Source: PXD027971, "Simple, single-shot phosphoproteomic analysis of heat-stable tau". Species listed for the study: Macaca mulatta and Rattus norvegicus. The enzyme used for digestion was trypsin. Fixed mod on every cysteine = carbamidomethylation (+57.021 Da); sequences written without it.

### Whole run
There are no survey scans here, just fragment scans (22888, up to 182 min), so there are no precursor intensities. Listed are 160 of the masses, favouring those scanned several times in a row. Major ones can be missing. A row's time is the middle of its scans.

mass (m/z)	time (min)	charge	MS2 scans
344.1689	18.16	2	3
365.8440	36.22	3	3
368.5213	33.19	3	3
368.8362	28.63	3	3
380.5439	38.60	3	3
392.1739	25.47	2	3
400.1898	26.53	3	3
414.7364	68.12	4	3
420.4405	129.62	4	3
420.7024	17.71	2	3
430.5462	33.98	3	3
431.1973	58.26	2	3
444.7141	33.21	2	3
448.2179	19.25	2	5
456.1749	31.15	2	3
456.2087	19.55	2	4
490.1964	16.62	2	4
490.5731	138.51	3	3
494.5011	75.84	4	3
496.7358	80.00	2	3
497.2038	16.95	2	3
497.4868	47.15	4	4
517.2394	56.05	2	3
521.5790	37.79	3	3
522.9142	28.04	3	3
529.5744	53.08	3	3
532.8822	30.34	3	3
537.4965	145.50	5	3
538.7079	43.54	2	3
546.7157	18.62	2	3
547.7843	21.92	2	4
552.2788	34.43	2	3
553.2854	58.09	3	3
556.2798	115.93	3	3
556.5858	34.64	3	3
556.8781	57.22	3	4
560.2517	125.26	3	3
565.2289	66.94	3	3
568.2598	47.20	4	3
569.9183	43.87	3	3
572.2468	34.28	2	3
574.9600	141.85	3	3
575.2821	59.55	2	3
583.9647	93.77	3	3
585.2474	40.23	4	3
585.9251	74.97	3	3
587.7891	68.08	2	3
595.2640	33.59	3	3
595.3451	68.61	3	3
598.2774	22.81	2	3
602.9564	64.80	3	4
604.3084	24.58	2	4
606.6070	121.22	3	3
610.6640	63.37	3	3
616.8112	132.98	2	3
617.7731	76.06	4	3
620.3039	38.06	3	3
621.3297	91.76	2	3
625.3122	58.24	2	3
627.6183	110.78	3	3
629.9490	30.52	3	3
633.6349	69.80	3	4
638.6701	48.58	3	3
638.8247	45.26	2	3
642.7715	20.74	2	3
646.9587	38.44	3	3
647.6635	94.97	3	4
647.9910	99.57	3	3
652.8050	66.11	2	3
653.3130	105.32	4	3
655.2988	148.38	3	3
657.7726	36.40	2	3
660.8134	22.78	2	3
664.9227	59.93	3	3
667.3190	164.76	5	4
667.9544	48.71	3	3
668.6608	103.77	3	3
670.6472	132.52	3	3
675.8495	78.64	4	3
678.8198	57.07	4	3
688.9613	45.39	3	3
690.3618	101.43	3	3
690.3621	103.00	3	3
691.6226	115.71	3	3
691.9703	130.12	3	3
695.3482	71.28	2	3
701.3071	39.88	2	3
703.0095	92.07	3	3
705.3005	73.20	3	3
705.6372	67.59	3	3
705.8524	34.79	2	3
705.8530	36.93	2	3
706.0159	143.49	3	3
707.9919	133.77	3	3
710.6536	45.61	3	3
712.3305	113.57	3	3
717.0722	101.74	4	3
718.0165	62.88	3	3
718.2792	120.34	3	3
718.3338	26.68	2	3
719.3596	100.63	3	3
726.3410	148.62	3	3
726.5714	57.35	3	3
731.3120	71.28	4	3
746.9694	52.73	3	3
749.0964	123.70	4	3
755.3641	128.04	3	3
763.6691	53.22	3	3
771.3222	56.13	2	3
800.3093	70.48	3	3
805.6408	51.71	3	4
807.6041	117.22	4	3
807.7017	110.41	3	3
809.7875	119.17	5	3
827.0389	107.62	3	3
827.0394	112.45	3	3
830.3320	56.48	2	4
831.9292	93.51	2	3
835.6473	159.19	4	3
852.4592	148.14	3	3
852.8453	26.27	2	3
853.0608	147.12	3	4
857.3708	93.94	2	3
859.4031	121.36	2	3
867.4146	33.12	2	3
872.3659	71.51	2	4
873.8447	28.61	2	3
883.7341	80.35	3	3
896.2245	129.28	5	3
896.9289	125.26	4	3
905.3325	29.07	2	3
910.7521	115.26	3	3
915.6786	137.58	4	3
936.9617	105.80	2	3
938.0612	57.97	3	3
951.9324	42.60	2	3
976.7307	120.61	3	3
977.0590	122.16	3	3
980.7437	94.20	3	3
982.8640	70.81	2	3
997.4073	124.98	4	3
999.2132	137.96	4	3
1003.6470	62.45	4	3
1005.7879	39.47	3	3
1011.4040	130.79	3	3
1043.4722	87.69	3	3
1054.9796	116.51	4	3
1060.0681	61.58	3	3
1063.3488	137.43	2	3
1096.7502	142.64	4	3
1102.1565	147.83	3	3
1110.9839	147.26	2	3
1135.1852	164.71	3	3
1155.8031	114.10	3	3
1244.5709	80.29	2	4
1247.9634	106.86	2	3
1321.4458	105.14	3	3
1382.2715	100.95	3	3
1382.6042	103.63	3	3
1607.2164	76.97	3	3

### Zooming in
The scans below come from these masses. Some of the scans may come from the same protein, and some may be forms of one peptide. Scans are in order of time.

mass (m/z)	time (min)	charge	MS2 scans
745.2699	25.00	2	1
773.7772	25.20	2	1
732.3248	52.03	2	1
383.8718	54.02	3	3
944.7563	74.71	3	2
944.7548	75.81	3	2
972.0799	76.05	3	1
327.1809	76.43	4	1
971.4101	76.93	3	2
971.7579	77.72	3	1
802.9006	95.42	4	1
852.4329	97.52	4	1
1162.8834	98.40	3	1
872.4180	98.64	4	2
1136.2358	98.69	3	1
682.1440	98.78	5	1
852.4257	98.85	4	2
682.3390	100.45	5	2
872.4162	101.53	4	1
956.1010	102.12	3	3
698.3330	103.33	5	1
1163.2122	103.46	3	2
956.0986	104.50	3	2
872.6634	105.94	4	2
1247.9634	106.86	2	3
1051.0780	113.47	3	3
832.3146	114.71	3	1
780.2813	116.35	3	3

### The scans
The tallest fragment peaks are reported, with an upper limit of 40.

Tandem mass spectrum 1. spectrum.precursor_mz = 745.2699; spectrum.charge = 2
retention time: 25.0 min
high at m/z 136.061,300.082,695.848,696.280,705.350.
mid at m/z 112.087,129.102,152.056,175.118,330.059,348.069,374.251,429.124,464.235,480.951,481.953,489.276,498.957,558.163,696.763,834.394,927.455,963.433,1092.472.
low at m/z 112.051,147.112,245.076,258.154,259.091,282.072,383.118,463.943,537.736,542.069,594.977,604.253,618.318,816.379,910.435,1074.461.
What each peak is: 175.118 (y1 +R); 374.251 (y3 +AK); 489.276 (y4 +D); 618.318 (y5 +E); 705.350 (y6 +S); 834.394 (y7 +E); 963.433 (y8 +E); 1092.472 (y9 +E); 604.253 (y10 2+ +D); 816.379 (y7-H2O); 1074.461 (y9-H2O); 537.736 (y9-H2O 2+); 300.082 (b3-H3PO4); 429.124 (b4-H3PO4); 558.163 (b5-H3PO4); 696.280 (precursor-H3PO4 2+); 245.076 (int DE); 259.091 (int EE); 112.087 (Imm-R-NH3)
First choice: S(ph)DDEEESEDAKR
Est. probability: 99%
Protein: Elongation factor 1-beta (Eef1b2, A6IPG1, Rattus norvegicus)

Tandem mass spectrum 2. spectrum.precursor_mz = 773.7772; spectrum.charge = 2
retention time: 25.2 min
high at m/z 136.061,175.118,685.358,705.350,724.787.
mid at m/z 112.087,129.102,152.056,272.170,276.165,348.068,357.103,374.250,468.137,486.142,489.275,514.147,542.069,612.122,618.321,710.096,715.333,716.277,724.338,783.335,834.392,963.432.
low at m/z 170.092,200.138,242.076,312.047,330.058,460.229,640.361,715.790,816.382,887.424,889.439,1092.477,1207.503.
Relative to scan 1, the neutral mass is about 57.01 Da heavier. The peaks in common include that scan's y1, y3, y4, y5, y6, y7, y8 and y9.
What each peak is: 175.118 (y1 +R); 374.250 (y3 +AK); 489.275 (y4 +D); 618.321 (y5 +E); 705.350 (y6 +S); 834.392 (y7 +E); 963.432 (y8 +E); 1092.477 (y9 +E); 1207.503 (y10 +D); 816.382 (y7-H2O); 242.076 (b3-H3PO4); 357.103 (b4-H3PO4); 486.142 (b5-H3PO4); 724.787 (precursor-H3PO4 2+); 200.138 (int AK); 112.087 (Imm-R-NH3)
First choice: GS(ph)DDEEESEDAKR
Est. probability: 99%
Protein: Elongation factor 1-beta (Eef1b2, A6IPG1, Rattus norvegicus)

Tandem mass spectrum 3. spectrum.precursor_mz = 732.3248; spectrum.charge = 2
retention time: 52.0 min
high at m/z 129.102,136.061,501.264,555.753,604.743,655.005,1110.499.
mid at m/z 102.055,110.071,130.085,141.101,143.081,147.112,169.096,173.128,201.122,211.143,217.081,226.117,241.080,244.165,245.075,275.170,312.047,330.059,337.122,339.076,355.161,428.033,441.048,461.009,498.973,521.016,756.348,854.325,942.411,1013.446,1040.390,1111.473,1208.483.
What each peak is: 147.112 (y1 +K); 275.170 (y3 +GA); 501.264 (y5 +PE); 854.325 (y8 +GES(ph)); 1040.390 (y10 +GE); 1208.483 (y12 +PA); 604.743 (y12 2+); 143.081 (b2 +AA); 129.102 (y1-H2O); 130.085 (y1-NH3); 201.122 (y2-NH3); 756.348 (y8-H3PO4); 942.411 (y10-H3PO4); 1013.446 (y11-H3PO4); 1110.499 (y12-H3PO4); 555.753 (y12-H3PO4 2+); 141.101 (int PA-CO); 169.096 (int PA); 211.143 (int LP); 226.117 (int PAG); 355.161 (int PAGE); 102.055 (Imm-E)
First choice: AALPAGEGES(ph)PEGAK
Est. probability: 99%
Protein: Amphiphysin (Amph, O08838, Rattus norvegicus)

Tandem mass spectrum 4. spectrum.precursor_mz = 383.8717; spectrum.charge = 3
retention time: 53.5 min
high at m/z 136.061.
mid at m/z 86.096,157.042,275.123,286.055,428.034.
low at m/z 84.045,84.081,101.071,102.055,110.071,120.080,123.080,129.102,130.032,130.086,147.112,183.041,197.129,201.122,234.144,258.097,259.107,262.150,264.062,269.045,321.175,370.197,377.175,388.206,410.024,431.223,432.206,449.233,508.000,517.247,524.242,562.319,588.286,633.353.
What each peak is: 147.112 (y1 +K); 234.144 (y2 +S); 321.175 (y3 +S); 449.233 (y4 +Q); 562.319 (y5 +L); 633.353 (y6 +A); 275.123 (b2 +HH); 388.206 (b3 +L); 517.247 (b4 +E); 588.286 (b5 +A); 129.102 (y1-H2O); 130.086 (y1-NH3); 431.223 (y4-H2O); 432.206 (y4-NH3); 370.197 (b3-H2O); 84.045 (Imm-E-H2O); 84.081 (Imm-K-NH3); 86.096 (Imm-L/I); 101.071 (Imm-Q); 102.055 (Imm-E); 110.071 (Imm-H)
First choice: HHLEALQSSK
Est. probability: 99%
Protein: Amphiphysin (Amph, O08838, Rattus norvegicus)

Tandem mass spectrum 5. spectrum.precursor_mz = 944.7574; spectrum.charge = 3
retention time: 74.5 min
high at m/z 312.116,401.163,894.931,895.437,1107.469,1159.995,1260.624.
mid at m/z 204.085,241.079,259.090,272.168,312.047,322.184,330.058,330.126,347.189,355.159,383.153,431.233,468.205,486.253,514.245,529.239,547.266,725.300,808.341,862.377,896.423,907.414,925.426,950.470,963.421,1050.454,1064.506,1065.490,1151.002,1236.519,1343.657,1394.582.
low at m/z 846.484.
What each peak is: 347.189 (y3 +AEK); 547.266 (y5 +AE); 862.377 (y8 +GEE); 963.421 (y9 +T); 1050.454 (y10 +S); 1107.469 (y11 +G); 1236.519 (y12 +E); 1394.582 (y14 +GT); 1159.995 (y24 2+); 259.090 (b2 +EE); 330.126 (b3 +A); 401.163 (b4 +A); 514.245 (b5 +I); 1151.002 (y24-H2O 2+); 241.079 (b2-H2O); 312.116 (b3-H2O); 383.153 (b4-H2O); 486.253 (a5); 468.205 (int PPGTD)
First choice: EEAAIPPGTDAGETVGTEGSTGEEAEAEK
Est. probability: 90%
Protein: Amphiphysin (Amph, O08838, Rattus norvegicus)

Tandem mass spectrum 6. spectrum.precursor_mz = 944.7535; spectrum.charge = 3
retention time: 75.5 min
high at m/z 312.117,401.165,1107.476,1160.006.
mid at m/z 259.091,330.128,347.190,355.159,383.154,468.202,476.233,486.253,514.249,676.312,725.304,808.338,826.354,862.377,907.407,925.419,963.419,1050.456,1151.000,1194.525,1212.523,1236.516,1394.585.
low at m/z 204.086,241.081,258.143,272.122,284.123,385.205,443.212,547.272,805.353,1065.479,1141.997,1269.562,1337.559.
The same precursor as scan 5. Shared peaks include scan 5's y5, y8, y9, y10, y11, y12, y14 and y24 2+.
What each peak is: 347.190 (y3 +AEK); 476.233 (y4 +E); 547.272 (y5 +A); 676.312 (y6 +E); 805.353 (y7 +E); 862.377 (y8 +G); 963.419 (y9 +T); 1050.456 (y10 +S); 1107.476 (y11 +G); 1236.516 (y12 +E); 1337.559 (y13 +T); 1394.585 (y14 +G); 1160.006 (y24 2+); 259.091 (b2 +EE); 330.128 (b3 +A); 401.165 (b4 +A); 514.249 (b5 +I); 258.143 (y2-H2O); 1151.000 (y24-H2O 2+); 241.081 (b2-H2O); 312.117 (b3-H2O); 383.154 (b4-H2O); 486.253 (a5); 272.122 (int EAA); 385.205 (int EAAI)
First choice: EEAAIPPGTDAGETVGTEGSTGEEAEAEK
Est. probability: 99%
Protein: Amphiphysin (Amph, O08838, Rattus norvegicus)

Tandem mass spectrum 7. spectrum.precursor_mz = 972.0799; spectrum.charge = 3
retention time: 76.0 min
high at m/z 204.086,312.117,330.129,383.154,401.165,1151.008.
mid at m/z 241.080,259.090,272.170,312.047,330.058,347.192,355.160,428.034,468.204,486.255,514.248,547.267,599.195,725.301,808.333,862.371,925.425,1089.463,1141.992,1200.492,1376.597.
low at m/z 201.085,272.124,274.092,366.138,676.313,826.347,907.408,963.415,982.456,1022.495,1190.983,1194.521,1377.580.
What each peak is: 347.192 (y3 +AEK); 547.267 (y5 +AE); 676.313 (y6 +E); 862.371 (y8 +GE); 963.415 (y9 +T); 259.090 (b2 +EE); 330.129 (b3 +A); 401.165 (b4 +A); 514.248 (b5 +I); 1089.463 (y11-H3PO4); 1376.597 (y14-H3PO4); 1151.008 (y24-H3PO4 2+); 1190.983 (y24-H2O 2+); 241.080 (b2-H2O); 312.117 (b3-H2O); 383.154 (b4-H2O); 486.255 (a5); 201.085 (int EA); 272.124 (int EAA); 468.204 (int PPGTD)
First choice: EEAAIPPGTDAGETVGTEGS(ph)TGEEAEAEK selected as M+2
Est. probability: 85%
Protein: Amphiphysin (Amph, O08838, Rattus norvegicus)

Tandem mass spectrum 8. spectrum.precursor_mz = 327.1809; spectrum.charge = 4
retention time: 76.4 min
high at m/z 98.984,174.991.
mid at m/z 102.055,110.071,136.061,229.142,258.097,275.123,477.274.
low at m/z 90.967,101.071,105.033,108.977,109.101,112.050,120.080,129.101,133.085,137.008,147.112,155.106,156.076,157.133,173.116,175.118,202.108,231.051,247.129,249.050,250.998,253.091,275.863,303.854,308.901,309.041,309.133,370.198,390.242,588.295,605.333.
Compared with scan 4, this peptide measures about 156.10 Da heavier. Recurring here: scan 4's b2. Shifted by that mass: scan 4's y2 to 390.242 (y3 here), y3 to 477.274 (y4 here), y4 to 605.333 (y5 here).
What each peak is: 175.118 (y1 +R); 390.242 (y3 +SK); 477.274 (y4 +S); 605.333 (y5 +Q); 275.123 (b2 +HH); 370.198 (b3-H2O); 247.129 (a2); 101.071 (Imm-Q); 102.055 (Imm-E); 110.071 (Imm-H)
First choice: HHLEALQSSKR
Est. probability: 99%
Protein: Amphiphysin (Amph, O08838, Rattus norvegicus)

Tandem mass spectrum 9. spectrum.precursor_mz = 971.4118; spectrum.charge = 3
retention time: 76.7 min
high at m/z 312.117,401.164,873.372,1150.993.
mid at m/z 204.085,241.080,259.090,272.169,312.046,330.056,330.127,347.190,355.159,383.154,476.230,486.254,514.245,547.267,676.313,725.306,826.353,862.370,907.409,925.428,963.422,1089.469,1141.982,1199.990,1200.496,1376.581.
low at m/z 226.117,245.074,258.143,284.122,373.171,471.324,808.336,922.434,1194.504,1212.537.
Relative to scan 5, this peptide measures about 79.96 Da heavier. Recurring here: scan 5's b2, b3, b4, b5, y3, y5, y8 and y9. Shifted by that mass, divided by the ion's charge: that scan's y24 2+ to 1199.990.
What each peak is: 347.190 (y3 +AEK); 476.230 (y4 +E); 547.267 (y5 +A); 676.313 (y6 +E); 862.370 (y8 +GE); 963.422 (y9 +T); 1199.990 (y24 2+); 259.090 (b2 +EE); 330.127 (b3 +A); 401.164 (b4 +A); 514.245 (b5 +I); 258.143 (y2-H2O); 1089.469 (y11-H3PO4); 1376.581 (y14-H3PO4); 1150.993 (y24-H3PO4 2+); 241.080 (b2-H2O); 312.117 (b3-H2O); 383.154 (b4-H2O); 373.171 (a4); 486.254 (a5); 1200.496 (y24 2+ iso1)
First choice: EEAAIPPGTDAGETVGTEGS(ph)TGEEAEAEK
Est. probability: 85%
Protein: Amphiphysin (Amph, O08838, Rattus norvegicus)

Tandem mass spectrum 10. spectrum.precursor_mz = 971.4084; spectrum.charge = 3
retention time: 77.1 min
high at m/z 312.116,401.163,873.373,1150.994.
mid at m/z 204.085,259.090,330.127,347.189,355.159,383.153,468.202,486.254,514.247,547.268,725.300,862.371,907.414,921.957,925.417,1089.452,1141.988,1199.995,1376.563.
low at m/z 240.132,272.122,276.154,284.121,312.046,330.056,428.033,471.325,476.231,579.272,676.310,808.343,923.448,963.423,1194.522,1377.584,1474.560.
Same precursor as scan 9 and at about the same time. Recurring here: scan 9's b5, y3, y4, y5, y6, y8, y9 and y24 2+.
What each peak is: 276.154 (y2 +EK); 347.189 (y3 +A); 476.231 (y4 +E); 547.268 (y5 +A); 676.310 (y6 +E); 862.371 (y8 +GE); 963.423 (y9 +T); 1474.560 (y14); 1199.995 (y24 2+); 259.090 (b2 +EE); 330.127 (b3 +A); 401.163 (b4 +A); 514.247 (b5 +I); 1089.452 (y11-H3PO4); 1376.563 (y14-H3PO4); 1150.994 (y24-H3PO4 2+); 312.116 (b3-H2O); 383.153 (b4-H2O); 486.254 (a5); 272.122 (int EAA); 468.202 (int PPGTD)
First choice: EEAAIPPGTDAGETVGTEGS(ph)TGEEAEAEK
Est. probability: 80%
Next best: EEAAIPPGTDAGETVGT(ph)EGSTGEEAEAEK, 5%
Positional isomers that this scan does not fully resolve.
Protein: Amphiphysin (Amph, O08838, Rattus norvegicus)

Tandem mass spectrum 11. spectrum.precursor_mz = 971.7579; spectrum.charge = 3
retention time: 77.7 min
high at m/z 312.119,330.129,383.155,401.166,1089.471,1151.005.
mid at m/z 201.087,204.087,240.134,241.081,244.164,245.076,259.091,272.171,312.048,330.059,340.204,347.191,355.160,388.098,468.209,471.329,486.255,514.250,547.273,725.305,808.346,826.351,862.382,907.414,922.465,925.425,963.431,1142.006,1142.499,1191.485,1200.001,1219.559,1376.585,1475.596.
What each peak is: 347.191 (y3 +AEK); 547.273 (y5 +AE); 862.382 (y8 +GEE); 963.431 (y9 +T); 1200.001 (y24 2+); 259.091 (b2 +EE); 330.129 (b3 +A); 401.166 (b4 +A); 514.250 (b5 +I); 1089.471 (y11-H3PO4); 1376.585 (y14-H3PO4); 1151.005 (y24-H3PO4 2+); 1191.485 (y24-NH3 2+); 241.081 (b2-H2O); 312.119 (b3-H2O); 383.155 (b4-H2O); 486.255 (a5); 201.087 (int EA); 468.209 (int PPGTD)
First choice: EEAAIPPGTDAGETVGTEGS(ph)TGEEAEAEK selected as M+1
Est. probability: 80%
Next best: EEAAIPPGTDAGETVGTEGST(ph)GEEAEAEK selected as M+1, 5%
Positional isomers that this scan does not fully resolve.
Protein: Amphiphysin (Amph, O08838, Rattus norvegicus)

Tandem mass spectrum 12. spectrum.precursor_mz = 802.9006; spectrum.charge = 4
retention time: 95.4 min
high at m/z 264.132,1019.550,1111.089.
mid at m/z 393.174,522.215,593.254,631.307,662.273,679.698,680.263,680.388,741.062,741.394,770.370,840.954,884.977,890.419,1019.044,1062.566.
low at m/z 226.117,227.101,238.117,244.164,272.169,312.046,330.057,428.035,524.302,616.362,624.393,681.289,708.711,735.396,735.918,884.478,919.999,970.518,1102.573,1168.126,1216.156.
What each peak is: 272.169 (y2 +PR); 624.393 (y5 +PVR); 524.302 (y10 2+); 616.362 (y12 2+ +LA); 840.954 (y16 2+); 884.478 (y17 2+ +S); 919.999 (y18 2+ +A); 970.518 (y19 2+ +T); 1019.044 (y20 2+ +P); 679.698 (y20 3+); 1062.566 (y21 2+ +S); 708.711 (y21 3+); 1111.089 (y22 2+ +P); 741.062 (y22 3+); 1216.156 (y24 2+ +PL); 1102.573 (y22-NH3 2+); 264.132 (b3-H3PO4); 393.174 (b4-H3PO4); 522.215 (b5-H3PO4); 593.254 (b6-H3PO4); 890.419 (b9-H3PO4); 227.101 (int PE); 741.394 (y22 3+ iso1); 884.977 (y17 2+ iso1); 1019.550 (y20 2+ iso1)
First choice: S(ph)PPEEASPLPSPTASPNHTLAPASPAPVRPR
Est. probability: 90%
Next best: SPPEEAS(ph)PLPSPTASPNHTLAPASPAPVRPR, 5%
Positional isomers that this scan does not fully resolve.
Protein: Amphiphysin (Amph, O08838, Rattus norvegicus)

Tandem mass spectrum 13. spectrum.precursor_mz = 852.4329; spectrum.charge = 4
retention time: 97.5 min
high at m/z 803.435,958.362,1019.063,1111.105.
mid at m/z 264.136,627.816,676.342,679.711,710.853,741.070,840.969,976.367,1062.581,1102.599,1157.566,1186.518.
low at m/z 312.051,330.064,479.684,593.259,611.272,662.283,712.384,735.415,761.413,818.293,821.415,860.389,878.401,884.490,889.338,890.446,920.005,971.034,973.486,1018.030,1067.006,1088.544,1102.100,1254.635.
Against scan 12, the neutral mass is about 198.13 Da heavier. Shared peaks include that scan's y16 2+, y17 2+, y18 2+, y20 2+, y20 3+, y21 2+, y22 2+ and y22 3+.
What each peak is: 735.415 (y14 2+); 840.969 (y16 2+ +PN); 884.490 (y17 2+ +S); 920.005 (y18 2+ +A); 1019.063 (y20 2+ +PT); 679.711 (y20 3+); 1062.581 (y21 2+ +S); 1111.105 (y22 2+ +P); 741.070 (y22 3+); 818.293 (b7); 889.338 (b8 +A); 976.367 (b9 +S); 1186.518 (b11 +PL); 1102.100 (y22-H2O 2+); 1102.599 (y22-NH3 2+); 878.401 (b9-H3PO4); 958.362 (b9-H2O); 1088.544 (b11-H3PO4); 611.272 (int PPEEAS)
First choice: TPS(ph)PPEEASPLPSPTASPNHTLAPASPAPVRPR
Est. probability: 60%
Next best: T(ph)PSPPEEASPLPSPTASPNHTLAPASPAPVRPR, 30%
Positional isomers that this scan does not fully resolve.
Protein: Amphiphysin (Amph, O08838, Rattus norvegicus)

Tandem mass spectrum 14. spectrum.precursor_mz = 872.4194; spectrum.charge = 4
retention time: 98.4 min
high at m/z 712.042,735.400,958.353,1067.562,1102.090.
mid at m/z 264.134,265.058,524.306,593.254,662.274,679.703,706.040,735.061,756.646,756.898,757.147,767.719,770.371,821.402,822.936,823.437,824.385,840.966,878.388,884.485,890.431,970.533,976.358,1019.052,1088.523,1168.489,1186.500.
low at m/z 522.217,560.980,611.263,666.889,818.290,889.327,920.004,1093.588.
Against scan 12, the neutral mass is about 278.08 Da heavier. Shared peaks include that scan's y10 2+, y16 2+, y17 2+, y18 2+, y19 2+, y20 2+ and y20 3+.
What each peak is: 524.306 (y10 2+); 666.889 (y13 2+ +TLA); 840.966 (y16 2+ +PNH); 560.980 (y16 3+); 884.485 (y17 2+ +S); 920.004 (y18 2+ +A); 970.533 (y19 2+ +T); 1019.052 (y20 2+ +P); 679.703 (y20 3+); 767.719 (y22 3+ +PS(ph)); 818.290 (b7); 889.327 (b8 +A); 976.358 (b9 +S); 1186.500 (b11 +PL); 1102.090 (y22-H3PO4 2+); 878.388 (b9-H3PO4); 958.353 (b9-H2O); 1088.523 (b11-H3PO4); 1168.489 (b11-H2O); 265.058 (int PS(ph)); 611.263 (int PPEEAS)
First choice: TPS(ph)PPEEASPLPS(ph)PTASPNHTLAPASPAPVRPR
Est. probability: 60%
Next best: T(ph)PSPPEEASPLPS(ph)PTASPNHTLAPASPAPVRPR, 25%
Positional isomers that this scan does not fully resolve.
Protein: Amphiphysin (Amph, O08838, Rattus norvegicus)

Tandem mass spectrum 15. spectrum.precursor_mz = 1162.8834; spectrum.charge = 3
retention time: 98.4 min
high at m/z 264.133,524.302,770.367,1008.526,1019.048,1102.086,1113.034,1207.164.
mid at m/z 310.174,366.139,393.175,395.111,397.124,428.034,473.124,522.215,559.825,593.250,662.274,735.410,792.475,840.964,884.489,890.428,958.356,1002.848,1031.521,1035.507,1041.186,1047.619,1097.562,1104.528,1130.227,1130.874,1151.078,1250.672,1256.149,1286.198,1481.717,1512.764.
What each peak is: 792.475 (y7); 1047.619 (y10 +PAS); 524.302 (y10 2+); 559.825 (y11 2+ +A); 735.410 (y14 2+ +HTL); 840.964 (y16 2+ +PN); 884.489 (y17 2+ +S); 1019.048 (y20 2+ +PTA); 1151.078 (y22 2+ +PS(ph)); 1256.149 (y24 2+ +PL); 1512.764 (y29 2+); 1041.186 (y30 3+ +P); 1102.086 (y22-H3PO4 2+); 1207.164 (y24-H3PO4 2+); 1250.672 (y25-H3PO4 2+); 1286.198 (y26-H3PO4 2+); 958.356 (b9-H2O); 1130.227 (precursor-H3PO4 3+)
First choice: T(ph)PSPPEEASPLPS(ph)PTASPNHTLAPASPAPVRPR
Est. probability: 45%
Next best: TPS(ph)PPEEASPLPS(ph)PTASPNHTLAPASPAPVRPR, 40%
Positional isomers that this scan does not fully resolve.
Protein: Amphiphysin (Amph, O08838, Rattus norvegicus)

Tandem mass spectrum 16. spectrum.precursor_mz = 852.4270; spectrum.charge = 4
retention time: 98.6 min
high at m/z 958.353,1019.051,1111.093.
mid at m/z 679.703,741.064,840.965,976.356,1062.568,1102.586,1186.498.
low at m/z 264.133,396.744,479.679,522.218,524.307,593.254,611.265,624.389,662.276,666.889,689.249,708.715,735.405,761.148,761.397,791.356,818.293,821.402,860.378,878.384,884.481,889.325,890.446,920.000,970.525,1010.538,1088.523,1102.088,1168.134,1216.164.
What each peak is: 624.389 (y5); 396.744 (y7 2+ +PA); 524.307 (y10 2+ +PAS); 666.889 (y13 2+ +TLA); 840.965 (y16 2+ +PNH); 884.481 (y17 2+ +S); 920.000 (y18 2+ +A); 970.525 (y19 2+ +T); 1019.051 (y20 2+ +P); 679.703 (y20 3+); 1062.568 (y21 2+ +S); 708.715 (y21 3+); 1111.093 (y22 2+ +P); 741.064 (y22 3+); 1216.164 (y24 2+ +PL); 761.148 (y30 4+); 689.249 (b6); 818.293 (b7 +E); 889.325 (b8 +A); 976.356 (b9 +S); 1186.498 (b11 +PL); 1010.538 (y20-NH3 2+); 1102.088 (y22-H2O 2+); 1102.586 (y22-NH3 2+); 791.356 (b8-H3PO4); 878.384 (b9-H3PO4); 958.353 (b9-H2O); 1088.523 (b11-H3PO4); 611.265 (int PPEEAS); 761.397 (y30 4+ iso1)
First choice: TPS(ph)PPEEASPLPSPTASPNHTLAPASPAPVRPR
Est. probability: 50%
Next best: T(ph)PSPPEEASPLPSPTASPNHTLAPASPAPVRPR, 40%
Positional isomers that this scan does not fully resolve.
Protein: Amphiphysin (Amph, O08838, Rattus norvegicus)

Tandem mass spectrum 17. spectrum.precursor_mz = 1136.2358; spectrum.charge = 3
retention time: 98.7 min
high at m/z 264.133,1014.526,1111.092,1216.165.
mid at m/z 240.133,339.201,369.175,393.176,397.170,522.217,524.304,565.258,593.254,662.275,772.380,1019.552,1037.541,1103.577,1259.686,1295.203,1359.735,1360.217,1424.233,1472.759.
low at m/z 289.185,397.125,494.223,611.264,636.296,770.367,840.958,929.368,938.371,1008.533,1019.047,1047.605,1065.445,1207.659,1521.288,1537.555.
What each peak is: 1047.605 (y10); 524.304 (y10 2+); 840.958 (y16 2+); 1019.047 (y20 2+); 1111.092 (y22 2+ +PS); 1216.165 (y24 2+ +PL); 1259.686 (y25 2+ +S); 1295.203 (y26 2+ +A); 1359.735 (y27 2+ +E); 1424.233 (y28 2+ +E); 1472.759 (y29 2+ +P); 1521.288 (y30 2+ +P); 1014.526 (y30 3+); 1207.659 (y24-NH3 2+); 1103.577 (precursor-H3PO4 3+); 240.133 (int APA); 611.264 (int PPEEAS); 1019.552 (y20 2+ iso1)
First choice: TPS(ph)PPEEASPLPSPTASPNHTLAPASPAPVRPR
Est. probability: 45%
Next best: T(ph)PSPPEEASPLPSPTASPNHTLAPASPAPVRPR, 45%
Positional isomers that this scan does not fully resolve.
Protein: Amphiphysin (Amph, O08838, Rattus norvegicus)

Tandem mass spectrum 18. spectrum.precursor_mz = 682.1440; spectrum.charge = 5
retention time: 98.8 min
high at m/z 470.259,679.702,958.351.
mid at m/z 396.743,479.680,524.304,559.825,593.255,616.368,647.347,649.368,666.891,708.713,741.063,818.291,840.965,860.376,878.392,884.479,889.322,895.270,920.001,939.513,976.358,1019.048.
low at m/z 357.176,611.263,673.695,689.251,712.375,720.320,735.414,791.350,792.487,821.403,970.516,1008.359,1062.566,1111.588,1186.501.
Compared with scan 12, this peptide measures about 198.11 Da heavier. The peaks in common include that scan's y17 2+, y18 2+, y19 2+, y20 2+, y20 3+, y21 2+, y21 3+ and y22 3+.
What each peak is: 792.487 (y7); 396.743 (y7 2+); 524.304 (y10 2+ +PAS); 559.825 (y11 2+ +A); 616.368 (y12 2+ +L); 666.891 (y13 2+ +T); 735.414 (y14 2+ +H); 840.965 (y16 2+ +PN); 884.479 (y17 2+ +S); 920.001 (y18 2+ +A); 970.516 (y19 2+ +T); 647.347 (y19 3+); 1019.048 (y20 2+ +P); 679.702 (y20 3+); 1062.566 (y21 2+ +S); 708.713 (y21 3+); 741.063 (y22 3+ +P); 689.251 (b6); 818.291 (b7 +E); 889.322 (b8 +A); 976.358 (b9 +S); 1186.501 (b11 +PL); 720.320 (b7-H3PO4); 791.350 (b8-H3PO4); 878.392 (b9-H3PO4); 958.351 (b9-H2O); 357.176 (int SPTA); 611.263 (int PPEEAS)
First choice: T(ph)PSPPEEASPLPSPTASPNHTLAPASPAPVRPR
Est. probability: 50%
Next best: TPS(ph)PPEEASPLPSPTASPNHTLAPASPAPVRPR, 45%
Positional isomers that this scan does not fully resolve.
Protein: Amphiphysin (Amph, O08838, Rattus norvegicus)

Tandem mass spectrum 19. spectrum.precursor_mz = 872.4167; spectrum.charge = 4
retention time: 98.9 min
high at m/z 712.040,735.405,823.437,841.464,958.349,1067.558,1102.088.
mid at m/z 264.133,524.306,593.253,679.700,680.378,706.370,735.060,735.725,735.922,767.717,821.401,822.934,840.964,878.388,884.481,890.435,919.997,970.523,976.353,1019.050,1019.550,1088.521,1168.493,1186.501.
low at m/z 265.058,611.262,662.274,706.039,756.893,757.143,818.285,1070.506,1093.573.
Compared with scan 12, the neutral mass is about 278.06 Da heavier. The peaks in common include scan 12's y10 2+, y16 2+, y17 2+, y18 2+, y19 2+, y20 2+ and y20 3+.
What each peak is: 524.306 (y10 2+); 840.964 (y16 2+); 884.481 (y17 2+ +S); 919.997 (y18 2+ +A); 970.523 (y19 2+ +T); 1019.050 (y20 2+ +P); 679.700 (y20 3+); 767.717 (y22 3+ +PS(ph)); 818.285 (b7); 976.353 (b9 +AS); 1186.501 (b11 +PL); 1102.088 (y22-H3PO4 2+); 878.388 (b9-H3PO4); 958.349 (b9-H2O); 1088.521 (b11-H3PO4); 1168.493 (b11-H2O); 611.262 (int PPEEAS); 841.464 (y16 2+ iso1); 1019.550 (y20 2+ iso1)
First choice: TPS(ph)PPEEASPLPS(ph)PTASPNHTLAPASPAPVRPR
Est. probability: 55%
Next best: T(ph)PSPPEEASPLPS(ph)PTASPNHTLAPASPAPVRPR, 25%; TPSPPEEAS(ph)PLPS(ph)PTASPNHTLAPASPAPVRPR, 5%
Positional isomers that this scan does not fully resolve.
Protein: Amphiphysin (Amph, O08838, Rattus norvegicus)

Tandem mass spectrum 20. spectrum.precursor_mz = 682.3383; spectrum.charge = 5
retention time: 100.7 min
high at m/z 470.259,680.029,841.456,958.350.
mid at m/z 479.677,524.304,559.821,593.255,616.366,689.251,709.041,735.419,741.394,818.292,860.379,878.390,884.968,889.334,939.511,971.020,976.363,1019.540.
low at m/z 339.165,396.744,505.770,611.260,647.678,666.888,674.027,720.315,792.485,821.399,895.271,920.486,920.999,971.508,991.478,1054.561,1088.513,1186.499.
Compared with scan 12, this peptide measures about 199.08 Da heavier. Shared peaks include that scan's y10 2+ and y12 2+. Moved by the same mass, divided by the ion's charge: scan 12's y18 2+ to 1019.540 (y20 2+ here).
What each peak is: 792.485 (y7); 396.744 (y7 2+); 524.304 (y10 2+ +PAS); 559.821 (y11 2+ +A); 616.366 (y12 2+ +L); 666.888 (y13 2+ +T); 735.419 (y14 2+ +H); 841.456 (y16 2+ +PN(deam)); 884.968 (y17 2+ +S); 920.486 (y18 2+ +A); 971.020 (y19 2+ +T); 647.678 (y19 3+); 1019.540 (y20 2+ +P); 680.029 (y20 3+); 709.041 (y21 3+ +S); 741.394 (y22 3+ +P); 689.251 (b6); 818.292 (b7 +E); 889.334 (b8 +A); 976.363 (b9 +S); 1186.499 (b11 +PL); 720.315 (b7-H3PO4); 878.390 (b9-H3PO4); 958.350 (b9-H2O); 1088.513 (b11-H3PO4)
First choice: T(ph)PSPPEEASPLPSPTASPN(deam)HTLAPASPAPVRPR
Est. probability: 90%
Protein: Amphiphysin (Amph, O08838, Rattus norvegicus)

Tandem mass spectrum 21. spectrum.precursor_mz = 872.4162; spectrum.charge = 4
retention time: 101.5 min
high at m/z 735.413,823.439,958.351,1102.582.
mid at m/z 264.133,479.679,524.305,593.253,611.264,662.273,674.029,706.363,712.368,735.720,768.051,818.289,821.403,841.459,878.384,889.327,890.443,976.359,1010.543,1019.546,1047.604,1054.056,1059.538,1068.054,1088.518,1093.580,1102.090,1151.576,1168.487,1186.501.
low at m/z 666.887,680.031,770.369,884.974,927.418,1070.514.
What each peak is: 1047.604 (y10); 524.305 (y10 2+); 666.887 (y13 2+ +TLA); 735.413 (y14 2+ +H); 706.363 (y20 3+); 890.443 (y26 3+); 818.289 (b7); 889.327 (b8 +A); 976.359 (b9 +S); 1186.501 (b11 +PL); 1102.090 (y22-H3PO4 2+); 878.384 (b9-H3PO4); 958.351 (b9-H2O); 1088.518 (b11-H3PO4); 1168.487 (b11-H2O); 611.264 (int PPEEAS)
First choice: TPS(ph)PPEEASPLPSPTAS(ph)PNHTLAPASPAPVRPR
Est. probability: 40%
Next best: TPS(ph)PPEEASPLPS(ph)PTASPNHTLAPASPAPVRPR, 20%; T(ph)PSPPEEASPLPSPTAS(ph)PNHTLAPASPAPVRPR, 15%; T(ph)PSPPEEASPLPS(ph)PTASPNHTLAPASPAPVRPR, 10%
Positional isomers that this scan does not fully resolve.
Protein: Amphiphysin (Amph, O08838, Rattus norvegicus), if the peptide is right

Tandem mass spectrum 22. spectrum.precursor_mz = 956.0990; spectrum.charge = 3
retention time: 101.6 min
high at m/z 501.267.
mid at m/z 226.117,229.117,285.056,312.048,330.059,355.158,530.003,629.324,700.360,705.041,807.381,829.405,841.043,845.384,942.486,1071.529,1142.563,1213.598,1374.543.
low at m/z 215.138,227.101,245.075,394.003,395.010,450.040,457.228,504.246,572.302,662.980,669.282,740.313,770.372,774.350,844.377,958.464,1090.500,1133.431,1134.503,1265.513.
What each peak is: 501.267 (y4); 572.302 (y5 +A); 629.324 (y6 +G); 700.360 (y7 +A); 829.405 (y8 +E); 942.486 (y9 +L); 1071.529 (y10 +E); 1142.563 (y11 +A); 1213.598 (y12 +A); 229.117 (b2 +ID); 457.228 (b4 +VE); 774.350 (b7 +STE); 958.464 (b9 +LA); 226.117 (int PQ); 355.158 (int PQE)
First choice: IDVESTELASSES(ph)PQAAELEAGAPQEK
Est. probability: 75%
Next best: IDVESTELASS(ph)ESPQAAELEAGAPQEK, 10%; IDVESTELAS(ph)SESPQAAELEAGAPQEK, 10%
Positional isomers that this scan does not fully resolve.
Protein: Amphiphysin (Amph, O08838, Rattus norvegicus)

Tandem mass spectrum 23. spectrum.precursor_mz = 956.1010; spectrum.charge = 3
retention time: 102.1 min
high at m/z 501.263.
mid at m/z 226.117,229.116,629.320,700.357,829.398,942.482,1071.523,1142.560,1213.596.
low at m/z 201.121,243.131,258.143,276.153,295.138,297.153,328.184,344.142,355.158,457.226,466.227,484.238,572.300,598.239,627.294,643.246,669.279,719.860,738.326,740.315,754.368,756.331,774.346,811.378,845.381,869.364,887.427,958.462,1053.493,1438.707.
What each peak is: 276.153 (y2 +EK); 501.263 (y4 +PQ); 572.300 (y5 +A); 629.320 (y6 +G); 700.357 (y7 +A); 829.398 (y8 +E); 942.482 (y9 +L); 1071.523 (y10 +E); 1142.560 (y11 +A); 1213.596 (y12 +A); 1438.707 (y14 +PQ); 719.860 (y14 2+); 229.116 (b2 +ID); 328.184 (b3 +V); 457.226 (b4 +E); 774.346 (b7 +STE); 887.427 (b8 +L); 958.462 (b9 +A); 258.143 (y2-H2O); 484.238 (y4-NH3); 754.368 (y15-H3PO4 2+); 627.294 (b6-H2O); 756.331 (b7-H2O); 201.121 (a2); 226.117 (int PQ); 243.131 (int EL); 297.153 (int PQA); 344.142 (int DVE); 355.158 (int PQE)
First choice: IDVESTELASSES(ph)PQAAELEAGAPQEK
Est. probability: 90%
Next best: IDVESTELASS(ph)ESPQAAELEAGAPQEK, 5%
Positional isomers that this scan does not fully resolve.
Protein: Amphiphysin (Amph, O08838, Rattus norvegicus)

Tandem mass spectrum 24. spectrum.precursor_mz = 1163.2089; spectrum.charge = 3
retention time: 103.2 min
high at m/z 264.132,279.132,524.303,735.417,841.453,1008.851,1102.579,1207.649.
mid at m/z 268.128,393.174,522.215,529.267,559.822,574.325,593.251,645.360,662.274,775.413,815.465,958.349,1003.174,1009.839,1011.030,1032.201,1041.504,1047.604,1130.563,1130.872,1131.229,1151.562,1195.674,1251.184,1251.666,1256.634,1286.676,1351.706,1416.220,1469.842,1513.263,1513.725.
Relative to scan 20, the neutral mass is about 79.95 Da heavier. Shared peaks include that scan's y10 2+, y11 2+, y14 2+ and y16 2+.
What each peak is: 1047.604 (y10); 524.303 (y10 2+); 559.822 (y11 2+ +A); 1469.842 (y14 +HTL); 735.417 (y14 2+); 841.453 (y16 2+ +PN(deam)); 1513.263 (y29 2+); 1041.504 (y30 3+ +P); 1011.030 (y20-NH3 2+); 1102.579 (y22-H2O 2+); 1207.649 (y24-H2O 2+); 1251.184 (y25-H3PO4 2+); 1286.676 (y26-H3PO4 2+); 268.128 (b3-H3PO4); 958.349 (b9-H3PO4); 1130.563 (precursor-H3PO4 3+)
First choice: T(ph)PSPPEEAS(ph)PLPSPTASPN(deam)HTLAPASPAPVRPR
Est. probability: 90%
Protein: Amphiphysin (Amph, O08838, Rattus norvegicus)

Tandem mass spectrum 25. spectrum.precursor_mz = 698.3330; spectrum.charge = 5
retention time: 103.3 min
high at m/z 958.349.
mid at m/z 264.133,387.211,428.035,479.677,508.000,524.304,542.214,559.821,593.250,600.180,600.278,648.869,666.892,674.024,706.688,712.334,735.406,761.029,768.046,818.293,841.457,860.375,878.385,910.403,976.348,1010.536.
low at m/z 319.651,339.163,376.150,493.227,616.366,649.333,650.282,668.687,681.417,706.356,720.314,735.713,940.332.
What each peak is: 524.304 (y10 2+); 559.821 (y11 2+ +A); 616.366 (y12 2+ +L); 666.892 (y13 2+ +T); 735.406 (y14 2+ +H); 841.457 (y16 2+ +PN(deam)); 768.046 (y22 3+); 818.293 (b7); 976.348 (b9 +AS); 1010.536 (y20-H2O 2+); 720.314 (b7-H3PO4); 878.385 (b9-H3PO4); 958.349 (b9-H2O)
First choice: T(ph)PSPPEEASPLPS(ph)PTASPN(deam)HTLAPASPAPVRPR
Est. probability: 40%
Next best: TPS(ph)PPEEASPLPSPTAS(ph)PNHTLAPASPAPVRPR selected as M+1, 15%; TPS(ph)PPEEASPLPS(ph)PTASPNHTLAPASPAPVRPR selected as M+1, 10%; T(ph)PSPPEEASPLPSPTAS(ph)PNHTLAPASPAPVRPR selected as M+1, 5%
Protein: Amphiphysin (Amph, O08838, Rattus norvegicus), if the peptide is right

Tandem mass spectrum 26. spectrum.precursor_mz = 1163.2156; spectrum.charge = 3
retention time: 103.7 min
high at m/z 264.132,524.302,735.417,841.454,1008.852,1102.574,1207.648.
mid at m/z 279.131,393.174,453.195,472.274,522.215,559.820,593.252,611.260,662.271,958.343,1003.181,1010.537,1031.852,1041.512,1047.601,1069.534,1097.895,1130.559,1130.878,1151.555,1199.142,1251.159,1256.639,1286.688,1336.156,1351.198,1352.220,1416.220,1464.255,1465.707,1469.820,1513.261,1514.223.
The same precursor as scan 24. A modification may sit on another residue here, which would move the fragments between the two sites. Shared peaks include that scan's y10, y10 2+, y11 2+, y14, y14 2+, y16 2+ and y30 3+.
What each peak is: 1047.601 (y10); 524.302 (y10 2+); 559.820 (y11 2+ +A); 1469.820 (y14 +HTL); 735.417 (y14 2+); 841.454 (y16 2+ +PN(deam)); 1151.555 (y22 2+); 1256.639 (y24 2+ +PL); 1041.512 (y30 3+); 1010.537 (y20-H2O 2+); 1102.574 (y22-H3PO4 2+); 1207.648 (y24-H3PO4 2+); 1251.159 (y25-H3PO4 2+); 1286.688 (y26-H3PO4 2+); 1351.198 (y27-H3PO4 2+); 1464.255 (y29-H3PO4 2+); 958.343 (b9-H2O); 1130.559 (precursor-H3PO4 3+); 453.195 (int PPEE); 611.260 (int PPEEAS)
First choice: T(ph)PSPPEEASPLPS(ph)PTASPN(deam)HTLAPASPAPVRPR
Est. probability: 90%
Protein: Amphiphysin (Amph, O08838, Rattus norvegicus)

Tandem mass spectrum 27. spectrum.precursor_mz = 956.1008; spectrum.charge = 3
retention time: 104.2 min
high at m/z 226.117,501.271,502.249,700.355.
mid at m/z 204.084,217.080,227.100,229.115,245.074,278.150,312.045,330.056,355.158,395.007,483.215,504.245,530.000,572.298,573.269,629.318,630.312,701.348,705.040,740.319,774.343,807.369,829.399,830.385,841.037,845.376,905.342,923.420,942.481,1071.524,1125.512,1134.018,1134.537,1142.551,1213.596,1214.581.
Same precursor as scan 23, but 2 min later. The peaks in common include that scan's y5, y6, y7, y8, y9, y10, y11 and y12.
What each peak is: 572.298 (y5); 629.318 (y6 +G); 700.355 (y7 +A); 829.399 (y8 +E); 942.481 (y9 +L); 1071.524 (y10 +E); 1142.551 (y11 +A); 1213.596 (y12 +A); 229.115 (b2 +ID); 774.343 (b7); 923.420 (precursor-H3PO4 3+); 226.117 (int GAP); 355.158 (int PQE)
First choice: IDVESTELASSES(ph)PQAAELEAGAPQEK
Est. probability: 60%
Next best: IDVESTELAS(ph)SESPQAAELEAGAPQEK, 15%; IDVESTELASS(ph)ESPQAAELEAGAPQEK, 10%
Positional isomers that this scan does not fully resolve.
Protein: Amphiphysin (Amph, O08838, Rattus norvegicus)

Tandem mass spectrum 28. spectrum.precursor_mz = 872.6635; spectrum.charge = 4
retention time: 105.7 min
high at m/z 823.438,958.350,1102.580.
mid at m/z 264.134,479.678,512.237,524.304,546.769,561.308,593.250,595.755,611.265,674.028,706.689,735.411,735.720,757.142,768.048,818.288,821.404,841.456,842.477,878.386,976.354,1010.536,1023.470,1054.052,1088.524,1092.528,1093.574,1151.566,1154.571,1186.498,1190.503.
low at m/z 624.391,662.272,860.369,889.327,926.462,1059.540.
Same neutral mass as scan 26, at another charge, but 2 min later. A modification may sit on another residue here, which would move the fragments between the two sites. Shared peaks include scan 26's y10 2+, y14 2+, y16 2+ and y22 2+.
What each peak is: 624.391 (y5); 524.304 (y10 2+); 735.411 (y14 2+); 841.456 (y16 2+ +PN(deam)); 561.308 (y16 3+); 1059.540 (y20 2+); 706.689 (y20 3+); 1151.566 (y22 2+ +PS); 768.048 (y22 3+); 818.288 (b7); 889.327 (b8 +A); 976.354 (b9 +S); 1186.498 (b11 +PL); 1010.536 (y20-H3PO4 2+); 1054.052 (y21-H3PO4 2+); 1102.580 (y22-H3PO4 2+); 878.386 (b9-H3PO4); 958.350 (b9-H2O); 1088.524 (b11-H3PO4); 611.265 (int PPEEAS)
First choice: T(ph)PSPPEEASPLPSPT(ph)ASPN(deam)HTLAPASPAPVRPR
Est. probability: 90%
Protein: Amphiphysin (Amph, O08838, Rattus norvegicus)

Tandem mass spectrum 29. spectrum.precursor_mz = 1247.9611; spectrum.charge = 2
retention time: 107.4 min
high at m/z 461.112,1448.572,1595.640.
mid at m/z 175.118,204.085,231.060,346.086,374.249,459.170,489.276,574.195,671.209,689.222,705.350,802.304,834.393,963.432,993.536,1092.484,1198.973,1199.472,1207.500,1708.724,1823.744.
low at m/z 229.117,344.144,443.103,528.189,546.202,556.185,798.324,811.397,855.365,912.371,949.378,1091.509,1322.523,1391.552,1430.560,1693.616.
Compared with scan 2, this peptide measures about 948.37 Da heavier. Shared peaks include scan 2's y1, y3, y4, y6, y7, y8, y9 and y10.
What each peak is: 175.118 (y1 +R); 374.249 (y3 +AK); 489.276 (y4 +D); 705.350 (y6 +SE); 834.393 (y7 +E); 963.432 (y8 +E); 1092.484 (y9 +E); 1207.500 (y10 +D); 1322.523 (y11 +D); 1693.616 (y14 +FGS(ph)); 231.060 (b2 +DD); 346.086 (b3 +D); 461.112 (b4 +D); 574.195 (b5 +I); 689.222 (b6 +D); 802.304 (b7 +L); 949.378 (b8 +F); 1391.552 (y12-H3PO4); 1448.572 (y13-H3PO4); 1595.640 (y14-H3PO4); 798.324 (y14-H3PO4 2+); 1708.724 (y15-H3PO4); 1823.744 (y16-H3PO4); 912.371 (y16-H3PO4 2+); 443.103 (b4-H2O); 556.185 (b5-H2O); 671.209 (b6-H2O); 546.202 (a5); 1198.973 (precursor-H3PO4 2+); 229.117 (int DI); 344.144 (int DDI); 459.170 (int DDDI); 1199.472 (precursor-H3PO4 2+ iso1)
First choice: DDDDIDLFGS(ph)DDEEESEDAKR
Est. probability: 99%
Protein: Elongation factor 1-beta (Eef1b2, A6IPG1, Rattus norvegicus)

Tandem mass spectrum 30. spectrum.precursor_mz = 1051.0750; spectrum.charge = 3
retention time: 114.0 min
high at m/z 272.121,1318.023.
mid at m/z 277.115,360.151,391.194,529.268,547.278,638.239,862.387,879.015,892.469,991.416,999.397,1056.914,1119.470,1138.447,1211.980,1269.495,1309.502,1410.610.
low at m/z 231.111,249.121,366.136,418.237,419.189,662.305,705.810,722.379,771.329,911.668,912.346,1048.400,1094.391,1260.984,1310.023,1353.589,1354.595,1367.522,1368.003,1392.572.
What each peak is: no assignments
First choice: none found

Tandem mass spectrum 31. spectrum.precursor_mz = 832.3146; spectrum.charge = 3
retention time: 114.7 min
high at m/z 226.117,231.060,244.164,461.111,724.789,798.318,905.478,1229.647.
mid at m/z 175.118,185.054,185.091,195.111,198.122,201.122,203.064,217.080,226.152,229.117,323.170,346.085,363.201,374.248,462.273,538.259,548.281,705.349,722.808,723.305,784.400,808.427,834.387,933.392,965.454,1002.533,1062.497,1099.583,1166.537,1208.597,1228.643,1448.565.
The same neutral mass as scan 29, at another charge, but 7 min later. Shared peaks include that scan's b2, b3, b4, y1, y3, y6 and y7.
What each peak is: 175.118 (y1 +R); 374.248 (y3 +AK); 705.349 (y6 +SED); 834.387 (y7 +E); 231.060 (b2 +DD); 346.085 (b3 +D); 461.111 (b4 +D); 1448.565 (y13-H3PO4); 724.789 (y13-H3PO4 2+); 798.318 (y14-H3PO4 2+); 203.064 (a2)
First choice: DDDDIDLFGS(ph)DDEEESEDAKR
Est. probability: 90%
Protein: Elongation factor 1-beta (Eef1b2, A6IPG1, Rattus norvegicus)

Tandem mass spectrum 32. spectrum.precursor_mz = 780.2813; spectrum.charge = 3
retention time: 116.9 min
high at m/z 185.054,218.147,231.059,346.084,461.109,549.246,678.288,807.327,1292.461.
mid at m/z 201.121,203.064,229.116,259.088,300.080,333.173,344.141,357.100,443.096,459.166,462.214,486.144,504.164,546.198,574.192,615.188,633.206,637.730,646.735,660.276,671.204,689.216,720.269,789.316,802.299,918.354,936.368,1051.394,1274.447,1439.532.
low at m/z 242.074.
Against scan 29, the neutral mass is about 156.09 Da lighter. The peaks in common include scan 29's b2, b3, b4, b5, b6 and b7. Shifted by that mass: scan 29's y8 to 807.327 (y7 here), y10 to 1051.394 (y9 here).
What each peak is: 218.147 (y2 +AK); 333.173 (y3 +D); 462.214 (y4 +E); 549.246 (y5 +S); 678.288 (y6 +E); 807.327 (y7 +E); 936.368 (y8 +E); 1051.394 (y9 +D); 231.059 (b2 +DD); 346.084 (b3 +D); 461.109 (b4 +D); 574.192 (b5 +I); 689.216 (b6 +D); 802.299 (b7 +L); 201.121 (y2-NH3); 660.276 (y6-H2O); 789.316 (y7-H2O); 918.354 (y8-H2O); 1292.461 (y12-H3PO4); 646.735 (y12-H3PO4 2+); 1439.532 (y13-H3PO4); 720.269 (y13-H3PO4 2+); 443.096 (b4-H2O); 671.204 (b6-H2O); 203.064 (a2); 546.198 (a5); 229.116 (int DI); 259.088 (int EE); 344.141 (int DDI); 459.166 (int DDDI)
First choice: DDDDIDLFGS(ph)DDEEESEDAK
Est. probability: 99%
Protein: Elongation factor 1-beta (Eef1b2, A6IPG1, Rattus norvegicus)

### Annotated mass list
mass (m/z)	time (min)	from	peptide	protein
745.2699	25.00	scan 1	S(ph)DDEEESEDAKR	Eef1b2
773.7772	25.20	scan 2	GS(ph)DDEEESEDAKR	Eef1b2
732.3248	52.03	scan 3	AALPAGEGES(ph)PEGAK	Amph
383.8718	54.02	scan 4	HHLEALQSSK	Amph
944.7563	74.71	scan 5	EEAAIPPGTDAGETVGTEGSTGEEAEAEK	Amph
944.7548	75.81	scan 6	EEAAIPPGTDAGETVGTEGSTGEEAEAEK	Amph
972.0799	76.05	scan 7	EEAAIPPGTDAGETVGTEGS(ph)TGEEAEAEK selected as M+2	Amph
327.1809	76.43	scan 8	HHLEALQSSKR	Amph
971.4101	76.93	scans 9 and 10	EEAAIPPGTDAGETVGTEGS(ph)TGEEAEAEK	Amph
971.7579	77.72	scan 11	EEAAIPPGTDAGETVGTEGS(ph)TGEEAEAEK selected as M+1 (site uncertain)	Amph
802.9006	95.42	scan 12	S(ph)PPEEASPLPSPTASPNHTLAPASPAPVRPR (site uncertain)	Amph
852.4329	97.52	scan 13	TPS(ph)PPEEASPLPSPTASPNHTLAPASPAPVRPR (site uncertain)	Amph
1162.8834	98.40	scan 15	T(ph)PSPPEEASPLPS(ph)PTASPNHTLAPASPAPVRPR (site uncertain)	Amph
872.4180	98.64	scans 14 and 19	TPS(ph)PPEEASPLPS(ph)PTASPNHTLAPASPAPVRPR (site uncertain)	Amph
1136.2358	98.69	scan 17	TPS(ph)PPEEASPLPSPTASPNHTLAPASPAPVRPR (site uncertain)	Amph
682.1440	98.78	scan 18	T(ph)PSPPEEASPLPSPTASPNHTLAPASPAPVRPR (site uncertain)	Amph
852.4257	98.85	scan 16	TPS(ph)PPEEASPLPSPTASPNHTLAPASPAPVRPR (site uncertain)	Amph
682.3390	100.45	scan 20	T(ph)PSPPEEASPLPSPTASPN(deam)HTLAPASPAPVRPR	Amph
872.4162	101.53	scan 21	TPS(ph)PPEEASPLPSPTAS(ph)PNHTLAPASPAPVRPR (only a guess)	Amph, if the peptide is right
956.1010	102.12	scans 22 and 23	IDVESTELASSES(ph)PQAAELEAGAPQEK (site uncertain)	Amph
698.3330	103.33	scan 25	T(ph)PSPPEEASPLPS(ph)PTASPN(deam)HTLAPASPAPVRPR (only a guess)	Amph, if the peptide is right
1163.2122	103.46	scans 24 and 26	T(ph)PSPPEEASPLPS(ph)PTASPN(deam)HTLAPASPAPVRPR	Amph
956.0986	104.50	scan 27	IDVESTELASSES(ph)PQAAELEAGAPQEK (site uncertain)	Amph
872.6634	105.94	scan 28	T(ph)PSPPEEASPLPSPT(ph)ASPN(deam)HTLAPASPAPVRPR	Amph
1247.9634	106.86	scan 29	DDDDIDLFGS(ph)DDEEESEDAKR	Eef1b2
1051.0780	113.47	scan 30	unknown	-
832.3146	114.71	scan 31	DDDDIDLFGS(ph)DDEEESEDAKR	Eef1b2
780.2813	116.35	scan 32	DDDDIDLFGS(ph)DDEEESEDAK	Eef1b2

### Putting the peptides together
- Scans 1, 2, 29, 31 and 32: 4 peptides of Elongation factor 1-beta (Eef1b2, A6IPG1, Rattus norvegicus). These scans cover residues 97-117 of its 225 residues.
- Scans 3, 4, 5, 6, 7, 8, 9, 10, 11, 12, 13, 14, 15, 16, 17, 18, 19, 20, 22, 23, 24, 26, 27 and 28: 7 peptides of Amphiphysin (Amph, O08838, Rattus norvegicus). These scans cover residues 150-160, 260-292 and 458-528 of its 683 residues. Scans 21 and 25 may belong here too.